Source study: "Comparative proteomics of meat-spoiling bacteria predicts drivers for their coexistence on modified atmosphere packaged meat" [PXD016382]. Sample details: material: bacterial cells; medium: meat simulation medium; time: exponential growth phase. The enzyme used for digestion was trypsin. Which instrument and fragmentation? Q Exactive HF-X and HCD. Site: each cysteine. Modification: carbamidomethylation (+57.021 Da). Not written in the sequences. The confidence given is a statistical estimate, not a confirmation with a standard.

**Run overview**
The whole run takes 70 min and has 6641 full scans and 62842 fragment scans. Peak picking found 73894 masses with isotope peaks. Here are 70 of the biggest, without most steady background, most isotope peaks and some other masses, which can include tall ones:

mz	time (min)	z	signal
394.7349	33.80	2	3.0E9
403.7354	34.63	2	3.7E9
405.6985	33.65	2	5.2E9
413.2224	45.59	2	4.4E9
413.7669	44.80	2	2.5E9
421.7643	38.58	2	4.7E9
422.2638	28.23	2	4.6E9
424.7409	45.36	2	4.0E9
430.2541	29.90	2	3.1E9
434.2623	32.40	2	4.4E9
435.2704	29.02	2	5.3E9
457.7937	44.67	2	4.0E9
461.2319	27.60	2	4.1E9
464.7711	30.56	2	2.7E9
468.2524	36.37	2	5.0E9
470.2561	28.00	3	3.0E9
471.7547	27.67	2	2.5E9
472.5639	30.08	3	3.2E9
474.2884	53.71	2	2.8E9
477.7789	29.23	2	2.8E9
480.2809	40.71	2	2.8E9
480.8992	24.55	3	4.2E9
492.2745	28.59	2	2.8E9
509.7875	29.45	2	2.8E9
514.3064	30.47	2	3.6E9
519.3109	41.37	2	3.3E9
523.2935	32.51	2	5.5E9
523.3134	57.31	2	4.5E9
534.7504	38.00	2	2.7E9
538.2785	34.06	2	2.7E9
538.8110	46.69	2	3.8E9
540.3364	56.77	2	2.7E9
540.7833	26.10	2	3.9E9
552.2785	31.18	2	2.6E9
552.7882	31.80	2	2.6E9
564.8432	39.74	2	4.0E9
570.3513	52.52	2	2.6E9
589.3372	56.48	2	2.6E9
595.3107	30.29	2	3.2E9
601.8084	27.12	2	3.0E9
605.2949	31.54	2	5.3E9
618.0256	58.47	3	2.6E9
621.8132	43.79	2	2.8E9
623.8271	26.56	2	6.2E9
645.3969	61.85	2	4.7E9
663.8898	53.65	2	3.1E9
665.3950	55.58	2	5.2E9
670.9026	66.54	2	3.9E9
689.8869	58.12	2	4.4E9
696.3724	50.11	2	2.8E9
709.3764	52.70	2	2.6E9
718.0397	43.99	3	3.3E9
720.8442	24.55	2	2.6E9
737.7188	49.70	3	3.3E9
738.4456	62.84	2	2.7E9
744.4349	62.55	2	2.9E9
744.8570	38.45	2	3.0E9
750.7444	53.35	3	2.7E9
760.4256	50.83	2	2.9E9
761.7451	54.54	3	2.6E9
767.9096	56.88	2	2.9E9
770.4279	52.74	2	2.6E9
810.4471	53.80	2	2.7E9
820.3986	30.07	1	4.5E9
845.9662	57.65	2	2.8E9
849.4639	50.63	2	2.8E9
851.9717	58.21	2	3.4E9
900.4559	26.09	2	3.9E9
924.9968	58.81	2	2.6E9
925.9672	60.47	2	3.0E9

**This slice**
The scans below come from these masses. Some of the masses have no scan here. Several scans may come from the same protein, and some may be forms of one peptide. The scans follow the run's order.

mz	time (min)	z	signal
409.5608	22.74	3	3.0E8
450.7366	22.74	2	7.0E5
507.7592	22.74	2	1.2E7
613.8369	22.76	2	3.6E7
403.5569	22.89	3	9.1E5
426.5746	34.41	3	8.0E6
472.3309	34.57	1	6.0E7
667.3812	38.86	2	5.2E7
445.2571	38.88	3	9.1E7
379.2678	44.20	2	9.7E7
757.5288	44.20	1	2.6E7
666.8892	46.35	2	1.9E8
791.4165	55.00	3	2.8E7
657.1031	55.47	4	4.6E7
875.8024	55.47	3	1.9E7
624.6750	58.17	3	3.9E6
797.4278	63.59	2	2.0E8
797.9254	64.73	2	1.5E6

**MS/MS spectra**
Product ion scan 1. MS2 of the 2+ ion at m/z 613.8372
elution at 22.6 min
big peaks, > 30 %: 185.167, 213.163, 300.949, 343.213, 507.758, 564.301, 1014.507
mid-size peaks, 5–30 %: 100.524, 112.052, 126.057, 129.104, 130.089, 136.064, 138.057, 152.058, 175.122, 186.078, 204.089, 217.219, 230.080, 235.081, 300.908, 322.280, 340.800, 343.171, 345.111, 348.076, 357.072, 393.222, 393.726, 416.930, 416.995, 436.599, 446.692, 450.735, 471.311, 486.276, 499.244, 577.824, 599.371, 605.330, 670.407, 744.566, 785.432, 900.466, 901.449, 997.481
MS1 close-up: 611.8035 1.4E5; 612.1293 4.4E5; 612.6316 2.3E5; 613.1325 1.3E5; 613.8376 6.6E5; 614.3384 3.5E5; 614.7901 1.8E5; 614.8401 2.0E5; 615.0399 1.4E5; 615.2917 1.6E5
Fragment matches:
  175.122 y1
  343.213 y3
  471.311 y4
  599.371 y5
  670.407 y6
  785.432 y7
  393.222 y7(2+)
  900.466 y8
  450.735 y8(2+)
  1014.507 y9
  507.758 y9(2+)
  564.301 y10(2+)
  213.163 b2
  997.481 y9-NH3
  499.244 y9-NH3(2+)
  185.167 a2
  230.080 int(ND)
  345.111 int(NDD)
ID: VLNDDAQKPAR
Match probability: 99%
Protein: Arginine--tRNA ligase (argS, A0AAW9K761)

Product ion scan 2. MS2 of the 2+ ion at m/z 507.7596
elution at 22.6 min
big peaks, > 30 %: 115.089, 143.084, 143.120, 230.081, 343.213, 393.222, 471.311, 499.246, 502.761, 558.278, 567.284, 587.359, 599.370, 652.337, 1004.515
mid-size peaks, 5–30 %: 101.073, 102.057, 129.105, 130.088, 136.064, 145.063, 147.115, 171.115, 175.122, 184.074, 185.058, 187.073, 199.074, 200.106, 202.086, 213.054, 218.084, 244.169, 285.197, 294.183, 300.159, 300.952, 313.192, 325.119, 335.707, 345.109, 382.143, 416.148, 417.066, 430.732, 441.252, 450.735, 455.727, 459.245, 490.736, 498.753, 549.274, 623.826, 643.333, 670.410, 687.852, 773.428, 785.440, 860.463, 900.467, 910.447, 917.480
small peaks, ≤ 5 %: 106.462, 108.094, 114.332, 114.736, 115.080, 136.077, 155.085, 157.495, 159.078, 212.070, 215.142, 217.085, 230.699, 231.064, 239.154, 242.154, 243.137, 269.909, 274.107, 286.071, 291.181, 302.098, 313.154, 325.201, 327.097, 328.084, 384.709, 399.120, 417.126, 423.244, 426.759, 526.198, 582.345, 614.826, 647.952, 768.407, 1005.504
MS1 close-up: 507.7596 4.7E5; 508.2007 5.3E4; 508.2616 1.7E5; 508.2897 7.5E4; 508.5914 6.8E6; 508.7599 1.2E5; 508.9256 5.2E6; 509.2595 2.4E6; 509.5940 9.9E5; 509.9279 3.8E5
Compared with scan 1, the neutral mass is about 212.16 Da lighter. The two peak together, so the shorter may have broken off the longer in the ion source. The peaks in common include scan 1's y3, y4, y5, y6, y7, y7(2+), y8 and y8(2+).
Fragment matches:
  175.122 y1
  343.213 y3
  471.311 y4
  599.370 y5
  670.410 y6
  335.707 y6(2+)
  785.440 y7
  393.222 y7(2+)
  900.467 y8
  450.735 y8(2+)
  230.081 b2
  345.109 b3
  416.148 b4
  325.201 y3-H2O
  582.345 y5-NH3
  768.407 y7-NH3
  384.709 y7-NH3(2+)
  212.070 b2-H2O
  213.054 b2-NH3
  327.097 b3-H2O
  328.084 b3-NH3
  399.120 b4-NH3
  526.198 b5-H2O
  202.086 a2
  498.753 parent-H2O(2+)
  499.246 parent-NH3(2+)
  101.073 immonium Q
ID: NDDAQKPAR
Match probability: 99%
Protein: Arginine--tRNA ligase (argS, A0AAW9K761)

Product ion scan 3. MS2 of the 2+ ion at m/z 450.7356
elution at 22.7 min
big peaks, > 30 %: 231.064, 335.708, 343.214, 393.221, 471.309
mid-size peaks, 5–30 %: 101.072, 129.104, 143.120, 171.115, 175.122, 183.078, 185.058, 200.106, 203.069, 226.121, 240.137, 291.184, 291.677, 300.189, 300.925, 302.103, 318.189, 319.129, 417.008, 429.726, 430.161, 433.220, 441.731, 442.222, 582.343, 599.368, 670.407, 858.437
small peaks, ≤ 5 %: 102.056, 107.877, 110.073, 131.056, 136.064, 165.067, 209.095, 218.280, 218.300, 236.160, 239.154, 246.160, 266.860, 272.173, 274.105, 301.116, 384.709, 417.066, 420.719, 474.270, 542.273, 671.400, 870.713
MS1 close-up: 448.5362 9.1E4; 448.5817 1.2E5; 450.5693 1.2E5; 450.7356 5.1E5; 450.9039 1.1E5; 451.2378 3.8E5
Against scan 2, this peptide measures about 114.05 Da lighter. The two peak together, so the shorter may have broken off the longer in the ion source. Shared peaks include that scan's y1, y3, y4, y5, y6, y6(2+) and y7(2+). Shifted by that mass: scan 2's b3 to 231.064 (b2 here), b4 to 302.103 (b3 here).
Fragment matches:
  175.122 y1
  246.160 y2
  343.214 y3
  471.309 y4
  236.160 y4(2+)
  599.368 y5
  300.189 y5(2+)
  670.407 y6
  335.708 y6(2+)
  393.221 y7(2+)
  231.064 b2
  302.103 b3
  430.161 b4
  582.343 y5-NH3
  291.677 y5-NH3(2+)
  384.709 y7-NH3(2+)
  203.069 a2
  274.105 a3
  441.731 parent-H2O(2+)
  442.222 parent-NH3(2+)
  200.106 int(AQ)
  101.072 immonium Q
ID: DDAQKPAR
Match probability: 99%
Protein: Arginine--tRNA ligase (argS, A0AAW9K761)

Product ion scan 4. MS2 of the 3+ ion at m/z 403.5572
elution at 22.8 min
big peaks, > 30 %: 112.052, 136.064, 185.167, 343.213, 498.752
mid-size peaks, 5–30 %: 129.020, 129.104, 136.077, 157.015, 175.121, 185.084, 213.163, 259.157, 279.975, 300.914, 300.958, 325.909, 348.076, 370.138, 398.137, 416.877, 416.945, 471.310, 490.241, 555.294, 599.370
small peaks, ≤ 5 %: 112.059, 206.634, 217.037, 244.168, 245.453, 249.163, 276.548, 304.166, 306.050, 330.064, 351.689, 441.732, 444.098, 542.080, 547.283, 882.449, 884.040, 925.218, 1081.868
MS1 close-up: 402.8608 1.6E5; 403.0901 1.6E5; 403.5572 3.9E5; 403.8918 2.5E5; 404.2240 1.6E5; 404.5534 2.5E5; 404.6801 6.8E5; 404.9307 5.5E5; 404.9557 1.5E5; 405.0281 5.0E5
Fragment matches:
  175.121 y1
  343.213 y3
  471.310 y4
  599.370 y5
  882.449 y8
  441.732 y8(2+)
  498.752 y9(2+)
  555.294 y10(2+)
  213.163 b2
  490.241 y9-NH3(2+)
  185.167 a2
  398.137 int(ND[-18.0106]DA)
ID: VLND[-18.0106]DAQKPAR
Match probability: 50%
Competing matches: VLNDD[-18.0106]AQKPAR (prob. 40%)
Protein: Arginine--tRNA ligase (argS, A0AAW9K761)

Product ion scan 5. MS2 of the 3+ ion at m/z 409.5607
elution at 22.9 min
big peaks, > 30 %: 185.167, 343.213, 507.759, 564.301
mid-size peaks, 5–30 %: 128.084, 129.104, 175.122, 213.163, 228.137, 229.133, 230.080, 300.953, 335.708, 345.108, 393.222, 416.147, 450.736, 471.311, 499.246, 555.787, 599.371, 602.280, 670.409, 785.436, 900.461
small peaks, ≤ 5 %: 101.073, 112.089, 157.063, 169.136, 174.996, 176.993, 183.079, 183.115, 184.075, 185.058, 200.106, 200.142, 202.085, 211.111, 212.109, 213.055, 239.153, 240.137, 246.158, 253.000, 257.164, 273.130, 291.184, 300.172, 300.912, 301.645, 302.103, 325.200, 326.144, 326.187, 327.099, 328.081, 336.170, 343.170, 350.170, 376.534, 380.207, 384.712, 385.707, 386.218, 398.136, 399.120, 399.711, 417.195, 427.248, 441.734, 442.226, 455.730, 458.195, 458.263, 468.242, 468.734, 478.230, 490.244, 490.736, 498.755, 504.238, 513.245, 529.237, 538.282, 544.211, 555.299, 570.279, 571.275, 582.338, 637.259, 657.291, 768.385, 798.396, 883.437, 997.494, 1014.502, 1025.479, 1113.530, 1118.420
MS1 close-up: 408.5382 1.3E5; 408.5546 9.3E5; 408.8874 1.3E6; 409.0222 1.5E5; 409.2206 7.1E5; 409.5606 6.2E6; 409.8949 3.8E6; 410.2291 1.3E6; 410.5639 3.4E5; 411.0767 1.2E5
The same neutral mass as scan 1, at another charge and at about the same time. The peaks in common include that scan's y6, y7, y7(2+), y8, y8(2+), y9, y9(2+) and y10(2+).
Fragment matches:
  175.122 y1
  246.158 y2
  343.213 y3
  471.311 y4
  599.371 y5
  670.409 y6
  335.708 y6(2+)
  785.436 y7
  393.222 y7(2+)
  900.461 y8
  450.736 y8(2+)
  1014.502 y9
  507.759 y9(2+)
  564.301 y10(2+)
  376.534 y10(3+)
  213.163 b2
  229.133 y2-NH3
  325.200 y3-H2O
  326.187 y3-NH3
  582.338 y5-NH3
  384.712 y7-NH3(2+)
  883.437 y8-NH3
  441.734 y8-H2O(2+)
  442.226 y8-NH3(2+)
  498.755 y9-H2O(2+)
  499.246 y9-NH3(2+)
  555.299 y10-H2O(2+)
  555.787 y10-NH3(2+)
  185.167 a2
  200.106 int(AQ)
  200.142 int(LN-CO)
  202.085 int(ND-CO)
  228.137 int(LN)
  230.080 int(ND)
  257.164 int(QK)
  302.103 int(DDA)
  345.108 int(NDD)
  416.147 int(NDDA)
  458.195 int(LNDD)
  101.073 immonium Q
  112.089 immonium R-NH3
ID: VLNDDAQKPAR
Match probability: 99%
Protein: Arginine--tRNA ligase (argS, A0AAW9K761)

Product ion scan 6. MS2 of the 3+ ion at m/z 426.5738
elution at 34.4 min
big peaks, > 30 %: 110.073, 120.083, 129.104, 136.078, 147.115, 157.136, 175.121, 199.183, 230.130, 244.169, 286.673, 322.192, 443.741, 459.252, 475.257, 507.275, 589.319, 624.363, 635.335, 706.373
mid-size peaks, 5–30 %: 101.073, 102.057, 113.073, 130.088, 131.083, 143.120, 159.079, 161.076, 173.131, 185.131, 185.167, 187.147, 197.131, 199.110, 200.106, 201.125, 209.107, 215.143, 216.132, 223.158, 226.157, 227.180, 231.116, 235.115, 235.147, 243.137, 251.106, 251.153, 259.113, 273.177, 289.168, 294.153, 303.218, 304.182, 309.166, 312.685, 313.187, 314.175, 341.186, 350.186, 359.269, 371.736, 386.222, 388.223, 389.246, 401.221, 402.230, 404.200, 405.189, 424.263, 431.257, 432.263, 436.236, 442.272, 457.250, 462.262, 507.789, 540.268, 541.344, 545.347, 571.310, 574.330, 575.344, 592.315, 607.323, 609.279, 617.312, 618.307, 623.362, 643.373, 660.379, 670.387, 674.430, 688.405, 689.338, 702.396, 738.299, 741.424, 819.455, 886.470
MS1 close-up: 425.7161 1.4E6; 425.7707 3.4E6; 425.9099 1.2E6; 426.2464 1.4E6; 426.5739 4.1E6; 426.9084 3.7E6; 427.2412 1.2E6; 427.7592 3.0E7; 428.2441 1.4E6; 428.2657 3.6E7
Fragment matches:
  175.121 y1
  289.168 y2
  436.236 y3
  507.275 y4
  635.335 y5
  706.373 y6
  819.455 y7
  209.107 b2
  322.192 b3
  459.252 b4
  230.130 b4(2+)
  286.673 b5(2+)
  643.373 b6
  386.222 b7(2+)
  618.307 y5-NH3
  304.182 b3-H2O
  313.187 b6-H2O(2+)
  431.257 a4
  101.073 immonium Q
  110.073 immonium H
  120.083 immonium F
ID: HAIHLAQAFNR
Match probability: 99%
Protein: Arginine--tRNA ligase (argS, A0AAW9K761)

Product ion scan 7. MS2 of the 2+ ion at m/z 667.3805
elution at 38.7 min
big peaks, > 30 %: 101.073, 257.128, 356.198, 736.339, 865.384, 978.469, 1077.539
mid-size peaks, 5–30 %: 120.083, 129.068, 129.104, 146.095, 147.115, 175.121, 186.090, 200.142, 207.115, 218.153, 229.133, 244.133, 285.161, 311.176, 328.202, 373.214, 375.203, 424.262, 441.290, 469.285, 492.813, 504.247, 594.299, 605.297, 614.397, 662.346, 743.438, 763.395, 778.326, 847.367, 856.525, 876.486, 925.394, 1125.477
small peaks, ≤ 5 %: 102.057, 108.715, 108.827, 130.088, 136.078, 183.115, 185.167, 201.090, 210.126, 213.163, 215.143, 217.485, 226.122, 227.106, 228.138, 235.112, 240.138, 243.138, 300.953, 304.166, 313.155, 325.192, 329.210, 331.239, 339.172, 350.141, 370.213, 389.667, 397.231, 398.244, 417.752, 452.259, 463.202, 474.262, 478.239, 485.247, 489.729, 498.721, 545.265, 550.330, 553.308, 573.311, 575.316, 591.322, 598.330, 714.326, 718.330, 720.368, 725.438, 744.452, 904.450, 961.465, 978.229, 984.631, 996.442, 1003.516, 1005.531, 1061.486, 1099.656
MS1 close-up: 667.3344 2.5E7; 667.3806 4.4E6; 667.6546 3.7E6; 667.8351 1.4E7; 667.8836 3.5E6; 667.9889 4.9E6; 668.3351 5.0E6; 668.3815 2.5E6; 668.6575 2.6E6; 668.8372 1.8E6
Fragment matches:
  147.115 y1
  218.153 y2
  331.239 y3
  614.397 y6
  743.438 y7
  856.525 y8
  984.631 y9
  492.813 y9(2+)
  1099.656 y10
  550.330 y10(2+)
  235.112 b2
  350.141 b3
  478.239 b4
  591.322 b5
  720.368 b6
  904.450 b8
  1003.516 b9
  129.104 y1-H2O
  130.088 y1-NH3
  200.142 y2-H2O
  725.438 y7-H2O
  573.311 b5-H2O
  207.115 a2
  102.057 immonium E
  136.078 immonium Y
ID: AYDKLEPSVIAK
Match probability: 90%
Protein: Arginine--tRNA ligase (argS, A0AAW9K761)
Probable second peptide in the scan: AGQVIEMTEAER (2+, m/z 667.34): b2 129.068, y1 175.121, b3 257.128, y2 304.166, b4 356.198, y3 375.203, b5 469.285, y4 504.247, b6 598.330, y5 605.297, y6 736.339, y7 865.384, y8 978.469, y9 1077.539

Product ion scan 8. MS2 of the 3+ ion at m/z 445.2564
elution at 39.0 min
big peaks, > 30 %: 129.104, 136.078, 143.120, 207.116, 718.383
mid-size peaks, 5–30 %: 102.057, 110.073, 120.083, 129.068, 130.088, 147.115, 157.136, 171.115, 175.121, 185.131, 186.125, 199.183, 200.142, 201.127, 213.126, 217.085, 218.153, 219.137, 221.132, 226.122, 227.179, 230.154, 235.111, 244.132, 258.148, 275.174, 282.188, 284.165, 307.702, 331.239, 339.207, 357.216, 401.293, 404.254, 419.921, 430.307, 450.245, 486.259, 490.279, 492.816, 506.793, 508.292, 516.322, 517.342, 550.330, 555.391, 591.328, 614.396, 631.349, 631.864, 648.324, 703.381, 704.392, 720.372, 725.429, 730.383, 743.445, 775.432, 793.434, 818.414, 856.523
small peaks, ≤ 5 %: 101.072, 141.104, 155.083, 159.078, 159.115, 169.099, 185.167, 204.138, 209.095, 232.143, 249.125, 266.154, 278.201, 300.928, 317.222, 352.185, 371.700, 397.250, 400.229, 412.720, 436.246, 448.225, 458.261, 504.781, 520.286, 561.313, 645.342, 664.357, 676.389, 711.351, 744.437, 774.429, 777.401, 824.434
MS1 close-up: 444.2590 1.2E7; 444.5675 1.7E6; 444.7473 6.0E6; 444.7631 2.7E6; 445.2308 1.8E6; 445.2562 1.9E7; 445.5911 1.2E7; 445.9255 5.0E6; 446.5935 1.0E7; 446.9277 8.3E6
Same neutral mass as scan 7, in a different charge state and at about the same time. The peaks in common include that scan's y1, y2, y3, y6, y7, y8, y9(2+) and y10(2+).
Fragment matches:
  147.115 y1
  218.153 y2
  331.239 y3
  430.307 y4
  517.342 y5
  614.396 y6
  307.702 y6(2+)
  743.445 y7
  856.523 y8
  492.816 y9(2+)
  550.330 y10(2+)
  631.864 y11(2+)
  235.111 b2
  591.328 b5
  720.372 b6
  129.104 y1-H2O
  130.088 y1-NH3
  200.142 y2-H2O
  201.127 y2-NH3
  725.429 y7-H2O
  207.116 a2
  266.154 int(PSV-H2O)
  284.165 int(PSV)
  357.216 int(DKL)
  397.250 int(PSVI)
  486.259 int(DKLE)
  520.286 int(YDKL)
  102.057 immonium E
  136.078 immonium Y
ID: AYDKLEPSVIAK
Match probability: 99%
Protein: Arginine--tRNA ligase (argS, A0AAW9K761)

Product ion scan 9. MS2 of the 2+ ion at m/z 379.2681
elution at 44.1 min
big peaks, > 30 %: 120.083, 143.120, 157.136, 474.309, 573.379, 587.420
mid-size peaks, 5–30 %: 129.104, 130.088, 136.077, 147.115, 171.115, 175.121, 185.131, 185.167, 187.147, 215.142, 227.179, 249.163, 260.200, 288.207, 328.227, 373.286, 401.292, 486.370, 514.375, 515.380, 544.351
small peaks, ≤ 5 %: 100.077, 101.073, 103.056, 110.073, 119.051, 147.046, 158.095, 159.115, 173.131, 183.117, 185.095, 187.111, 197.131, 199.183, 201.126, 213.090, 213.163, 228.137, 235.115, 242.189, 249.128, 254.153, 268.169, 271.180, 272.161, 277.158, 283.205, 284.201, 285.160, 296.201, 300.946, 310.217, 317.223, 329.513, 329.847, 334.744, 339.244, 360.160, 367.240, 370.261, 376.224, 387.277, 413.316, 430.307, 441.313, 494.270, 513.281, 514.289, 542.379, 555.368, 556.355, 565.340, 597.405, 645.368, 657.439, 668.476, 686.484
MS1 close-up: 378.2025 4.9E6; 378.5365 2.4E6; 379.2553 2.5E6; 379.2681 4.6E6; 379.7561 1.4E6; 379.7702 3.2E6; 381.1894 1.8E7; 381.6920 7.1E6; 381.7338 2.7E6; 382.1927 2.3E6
Fragment matches:
  147.115 y1
  260.200 y2
  373.286 y3
  486.370 y4
  587.420 y5
  686.484 y6
  171.115 b2
  272.161 b3
  129.104 y1-H2O
  130.088 y1-NH3
  242.189 y2-H2O
  668.476 y6-H2O
  334.744 y6-H2O(2+)
  254.153 b3-H2O
  367.240 b4-H2O
  143.120 a2
  370.261 parent-H2O(2+)
  310.217 int(TII-H2O)
  328.227 int(TII)
  441.313 int(TIIL)
ID: AVTIILK
Match probability: 95%
Protein: Arginine--tRNA ligase (argS, A0AAW9K761)
Probable second peptide in the scan: ALVSVLR (2+, m/z 379.26): y1 175.121, b2 185.131, b3 284.201, y2 288.207, y3 387.277, y4 474.309, y5 573.379

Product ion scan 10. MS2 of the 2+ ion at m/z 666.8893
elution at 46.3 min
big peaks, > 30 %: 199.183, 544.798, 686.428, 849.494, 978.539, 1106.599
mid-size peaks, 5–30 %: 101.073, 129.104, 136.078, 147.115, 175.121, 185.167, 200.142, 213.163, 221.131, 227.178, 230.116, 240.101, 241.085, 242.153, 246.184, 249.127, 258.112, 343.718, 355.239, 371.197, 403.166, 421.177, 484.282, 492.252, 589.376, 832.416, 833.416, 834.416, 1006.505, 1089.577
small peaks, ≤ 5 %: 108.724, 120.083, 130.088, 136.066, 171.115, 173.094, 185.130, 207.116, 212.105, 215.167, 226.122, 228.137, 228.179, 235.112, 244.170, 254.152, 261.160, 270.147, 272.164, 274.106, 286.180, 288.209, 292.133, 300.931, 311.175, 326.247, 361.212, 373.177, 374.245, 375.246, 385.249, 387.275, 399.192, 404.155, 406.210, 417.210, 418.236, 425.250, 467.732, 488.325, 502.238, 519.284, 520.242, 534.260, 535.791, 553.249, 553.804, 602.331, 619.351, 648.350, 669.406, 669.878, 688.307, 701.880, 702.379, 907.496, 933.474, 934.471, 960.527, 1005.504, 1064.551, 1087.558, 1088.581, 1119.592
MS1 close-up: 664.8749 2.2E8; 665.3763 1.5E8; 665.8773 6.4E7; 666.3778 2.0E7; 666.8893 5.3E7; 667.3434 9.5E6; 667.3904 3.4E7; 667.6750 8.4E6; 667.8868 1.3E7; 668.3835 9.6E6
Fragment matches:
  175.121 y1
  288.209 y2
  387.275 y3
  488.325 y4
  589.376 y5
  686.428 y6
  343.718 y6(2+)
  849.494 y7
  425.250 y7(2+)
  978.539 y8
  1106.599 y9
  553.804 y9(2+)
  227.178 b2
  355.239 b3
  484.282 b4
  669.406 y6-NH3
  960.527 y8-H2O
  1088.581 y9-H2O
  1089.577 y9-NH3
  544.798 y9-H2O(2+)
  199.183 a2
  185.167 int(VL-CO)
  213.163 int(VL)
  230.116 int(QE-CO)
  240.101 int(QE-H2O)
  242.153 int(IQ)
  258.112 int(QE)
  371.197 int(IQE)
  403.166 int(QEY-H2O)
  421.177 int(QEY)
  534.260 int(IQEY)
  101.073 immonium Q
  136.078 immonium Y
ID: LIQEYPTTVLR
Match probability: 99%
Protein: Arginine--tRNA ligase (argS, A0AAW9K761)

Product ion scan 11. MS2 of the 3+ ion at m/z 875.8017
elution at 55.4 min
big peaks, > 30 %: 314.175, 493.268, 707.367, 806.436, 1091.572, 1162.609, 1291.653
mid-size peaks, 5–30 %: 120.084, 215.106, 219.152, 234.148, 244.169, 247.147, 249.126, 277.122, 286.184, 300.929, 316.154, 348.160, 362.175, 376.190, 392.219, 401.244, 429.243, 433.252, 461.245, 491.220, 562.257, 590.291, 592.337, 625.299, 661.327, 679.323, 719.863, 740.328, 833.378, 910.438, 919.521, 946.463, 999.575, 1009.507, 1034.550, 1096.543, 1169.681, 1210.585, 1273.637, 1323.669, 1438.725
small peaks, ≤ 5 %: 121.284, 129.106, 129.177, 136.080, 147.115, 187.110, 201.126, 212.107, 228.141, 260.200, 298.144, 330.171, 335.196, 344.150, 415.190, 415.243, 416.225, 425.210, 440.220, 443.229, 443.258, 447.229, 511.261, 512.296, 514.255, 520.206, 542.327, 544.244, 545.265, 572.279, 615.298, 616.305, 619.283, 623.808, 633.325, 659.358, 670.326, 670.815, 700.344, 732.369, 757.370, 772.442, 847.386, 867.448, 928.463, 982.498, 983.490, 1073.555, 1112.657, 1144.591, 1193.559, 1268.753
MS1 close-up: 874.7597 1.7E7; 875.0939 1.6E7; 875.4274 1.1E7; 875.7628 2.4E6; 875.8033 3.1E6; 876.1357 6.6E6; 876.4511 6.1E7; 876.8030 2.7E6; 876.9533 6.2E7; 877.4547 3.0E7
Fragment matches:
  147.115 y1
  260.200 y2
  659.358 y5
  772.442 y6
  999.575 y9
  1112.657 y10
  1169.681 y11
  1268.753 y12
  212.107 b2
  440.220 b4
  511.261 b5
  615.298 b12(2+)
  679.323 b13(2+)
  757.370 b15(2+)
  670.815 b13-NH3(2+)
  120.084 immonium F
ID: NPDLADKDTTASQVGIGAVIFHDLK
Match probability: 90%
Protein: Arginine--tRNA ligase (argS, A0AAW9K761)
Probable second peptide in the scan: VDVFEAGDIVDVTGTSK (2+, m/z 876.45): b2 215.106, y2 234.148, b3 314.175, y3 335.196, y4 392.219, b4 461.245, y5 493.268, b5 590.291, y6 592.337, b6 661.327, y7 707.367, y8 806.436, b8 833.378, y9 919.521, b9 946.463, y10 1034.550, y11 1091.572, y12 1162.609, y13 1291.653, y14 1438.725

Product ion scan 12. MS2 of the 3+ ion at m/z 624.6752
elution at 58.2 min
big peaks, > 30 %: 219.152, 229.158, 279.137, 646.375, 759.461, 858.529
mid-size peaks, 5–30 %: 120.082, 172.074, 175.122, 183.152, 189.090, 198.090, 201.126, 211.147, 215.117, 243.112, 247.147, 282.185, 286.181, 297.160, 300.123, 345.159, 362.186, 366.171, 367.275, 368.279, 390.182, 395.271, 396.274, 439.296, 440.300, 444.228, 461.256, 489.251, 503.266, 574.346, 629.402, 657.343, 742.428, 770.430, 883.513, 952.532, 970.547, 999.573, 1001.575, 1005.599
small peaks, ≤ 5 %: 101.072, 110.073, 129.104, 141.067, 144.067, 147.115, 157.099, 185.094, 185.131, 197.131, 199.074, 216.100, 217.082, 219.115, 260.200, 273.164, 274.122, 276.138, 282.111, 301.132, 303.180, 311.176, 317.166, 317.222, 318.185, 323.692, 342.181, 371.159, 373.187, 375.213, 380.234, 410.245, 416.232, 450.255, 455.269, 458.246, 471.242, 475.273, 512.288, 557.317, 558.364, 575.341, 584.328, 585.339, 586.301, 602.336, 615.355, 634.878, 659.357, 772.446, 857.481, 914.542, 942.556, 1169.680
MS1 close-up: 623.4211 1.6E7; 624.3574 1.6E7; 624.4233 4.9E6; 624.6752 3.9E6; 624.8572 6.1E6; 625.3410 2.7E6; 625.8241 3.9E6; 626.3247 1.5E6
Against scan 11, this peptide measures about 753.38 Da lighter. Recurring here: that scan's y1, y2, y5, y6, y9 and y11.
Fragment matches:
  147.115 y1
  260.200 y2
  512.288 y4
  659.357 y5
  772.446 y6
  942.556 y8
  999.573 y9
  1169.680 y11
  585.339 y11(2+)
  634.878 y12(2+)
  742.428 y14(2+)
  217.082 b2
  129.104 y1-H2O
  199.074 b2-H2O
  300.123 b3-H2O
  371.159 b4-H2O
  189.090 a2
  101.072 immonium Q
  110.073 immonium H
  120.082 immonium F
ID: DTTASQVGIGAVIFHDLK
Match probability: 90%
Protein: Arginine--tRNA ligase (argS, A0AAW9K761)
Probable second peptide in the scan: VFSGDIAAAVGLK (2+, m/z 624.36): b2 247.147, y3 317.222, y6 558.364, y7 629.402, y10 914.542, y11 1001.575

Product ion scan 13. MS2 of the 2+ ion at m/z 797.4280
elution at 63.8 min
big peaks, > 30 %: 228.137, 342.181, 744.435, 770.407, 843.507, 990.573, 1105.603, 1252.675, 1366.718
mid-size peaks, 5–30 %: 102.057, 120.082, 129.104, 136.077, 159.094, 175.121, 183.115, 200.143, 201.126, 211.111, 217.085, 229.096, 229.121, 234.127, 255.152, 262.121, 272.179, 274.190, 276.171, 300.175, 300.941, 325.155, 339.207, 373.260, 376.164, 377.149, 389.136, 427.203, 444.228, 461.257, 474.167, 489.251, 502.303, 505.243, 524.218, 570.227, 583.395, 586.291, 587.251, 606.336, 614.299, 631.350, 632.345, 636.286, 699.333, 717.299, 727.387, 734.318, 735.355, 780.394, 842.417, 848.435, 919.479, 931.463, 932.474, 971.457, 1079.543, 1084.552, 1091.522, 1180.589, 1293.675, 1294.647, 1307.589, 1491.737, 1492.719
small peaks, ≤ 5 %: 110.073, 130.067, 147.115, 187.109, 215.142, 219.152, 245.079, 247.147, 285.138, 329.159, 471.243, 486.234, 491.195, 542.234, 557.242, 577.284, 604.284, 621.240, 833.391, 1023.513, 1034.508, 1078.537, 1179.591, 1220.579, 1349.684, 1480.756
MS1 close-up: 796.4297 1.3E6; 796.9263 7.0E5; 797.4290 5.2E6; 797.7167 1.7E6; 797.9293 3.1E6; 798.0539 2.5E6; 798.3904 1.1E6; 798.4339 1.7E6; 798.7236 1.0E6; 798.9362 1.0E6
Fragment matches:
  175.121 y1
  274.190 y2
  373.260 y3
  502.303 y4
  631.350 y5
  744.435 y6
  843.507 y7
  990.573 y8
  1105.603 y9
  1252.675 y10
  1366.718 y11
  1480.756 y12
  228.137 b2
  342.181 b3
  489.251 b4
  604.284 b5
  1349.684 y11-NH3
  211.111 b2-NH3
  325.155 b3-NH3
  471.243 b4-H2O
  587.251 b5-NH3
  734.318 b6-NH3
  833.391 b7-NH3
  200.143 a2
  461.257 a4
  201.126 int(EV-CO)
  219.152 int(FV-CO)
  229.096 int(NN)
  229.121 int(EV)
  234.127 int(NF-CO)
  247.147 int(FV)
  262.121 int(NF)
  376.164 int(NNF)
  377.149 int(NFD)
  491.195 int(NNFD)
  524.218 int(NFDF)
  102.057 immonium E
  120.082 immonium F
ID: LNNFDFVLEEVVR
Match probability: 99%
Protein: Arginine--tRNA ligase (argS, A0AAW9K761)

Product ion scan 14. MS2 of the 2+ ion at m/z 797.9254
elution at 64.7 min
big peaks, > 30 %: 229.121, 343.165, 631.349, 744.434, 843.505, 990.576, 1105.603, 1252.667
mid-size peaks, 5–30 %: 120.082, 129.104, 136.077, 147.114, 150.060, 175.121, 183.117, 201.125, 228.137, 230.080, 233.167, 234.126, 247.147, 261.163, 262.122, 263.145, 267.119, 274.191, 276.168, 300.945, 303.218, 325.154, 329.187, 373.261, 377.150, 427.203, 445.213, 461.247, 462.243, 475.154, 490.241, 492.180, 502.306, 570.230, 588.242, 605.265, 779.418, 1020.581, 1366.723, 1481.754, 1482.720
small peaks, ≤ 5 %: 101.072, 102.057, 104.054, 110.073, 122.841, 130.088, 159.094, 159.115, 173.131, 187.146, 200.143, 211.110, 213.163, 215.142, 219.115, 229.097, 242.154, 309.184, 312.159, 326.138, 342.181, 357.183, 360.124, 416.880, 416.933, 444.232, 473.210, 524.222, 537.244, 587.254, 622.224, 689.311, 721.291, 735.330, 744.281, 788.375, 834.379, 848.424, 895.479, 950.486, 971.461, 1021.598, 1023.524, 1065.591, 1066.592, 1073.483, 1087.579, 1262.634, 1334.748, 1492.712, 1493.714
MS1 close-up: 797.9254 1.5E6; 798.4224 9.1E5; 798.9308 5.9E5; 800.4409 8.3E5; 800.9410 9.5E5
Compared with scan 13, this peptide measures about 0.99 Da heavier. The peaks in common include that scan's y4, y5, y6, y7, y8, y9, y10 and y11. Shifted by that mass: scan 13's b4 to 490.241, b5 to 605.265, y12 to 1481.754.
Fragment matches:
  175.121 y1
  274.191 y2
  373.261 y3
  502.306 y4
  631.349 y5
  744.434 y6
  843.505 y7
  990.576 y8
  1105.603 y9
  1252.667 y10
  1366.723 y11
  1481.754 y12
  229.121 b2
  343.165 b3
  490.241 b4
  605.265 b5
  211.110 b2-H2O
  325.154 b3-H2O
  326.138 b3-NH3
  473.210 b4-NH3
  587.254 b5-H2O
  588.242 b5-NH3
  834.379 b7-NH3
  201.125 a2
  462.243 a4
  213.163 int(VL)
  230.080 int(N[+0.9840]N)
  234.126 int(NF-CO)
  247.147 int(FV)
  262.122 int(NF)
  377.150 int(N[+0.9840]NF)
  492.180 int(N[+0.9840]NFD)
  524.222 int(NFDF)
  102.057 immonium E
  120.082 immonium F
ID: LN[+0.9840]NFDFVLEEVVR
Match probability: 95%
Protein: Arginine--tRNA ligase (argS, A0AAW9K761)

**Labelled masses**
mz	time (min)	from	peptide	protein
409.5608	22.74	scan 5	VLNDDAQKPAR	argS
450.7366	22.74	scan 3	DDAQKPAR	argS
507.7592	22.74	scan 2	NDDAQKPAR	argS
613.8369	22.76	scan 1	VLNDDAQKPAR	argS
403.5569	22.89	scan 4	VLND[-18.0106]DAQKPAR (site uncertain)	argS
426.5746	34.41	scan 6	HAIHLAQAFNR	argS
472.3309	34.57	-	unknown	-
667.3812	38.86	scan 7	AYDKLEPSVIAK	argS
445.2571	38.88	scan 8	AYDKLEPSVIAK	argS
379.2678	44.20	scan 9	AVTIILK	argS
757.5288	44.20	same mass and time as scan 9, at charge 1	AVTIILK	argS
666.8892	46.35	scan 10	LIQEYPTTVLR	argS
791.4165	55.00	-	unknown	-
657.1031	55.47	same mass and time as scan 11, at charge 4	NPDLADKDTTASQVGIGAVIFHDLK	argS
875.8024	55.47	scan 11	NPDLADKDTTASQVGIGAVIFHDLK	argS
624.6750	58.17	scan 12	DTTASQVGIGAVIFHDLK	argS
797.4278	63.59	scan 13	LNNFDFVLEEVVR	argS
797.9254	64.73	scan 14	LN[+0.9840]NFDFVLEEVVR	argS

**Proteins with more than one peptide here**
- Scans 1, 2, 3, 4, 5, 6, 7, 8, 9, 10, 11, 12, 13 and 14: 10 peptides of Arginine--tRNA ligase (argS, A0AAW9K761). These scans cover residues 401-425, 429-441, 487-520, 527-537 and 543-549 of its 563 residues.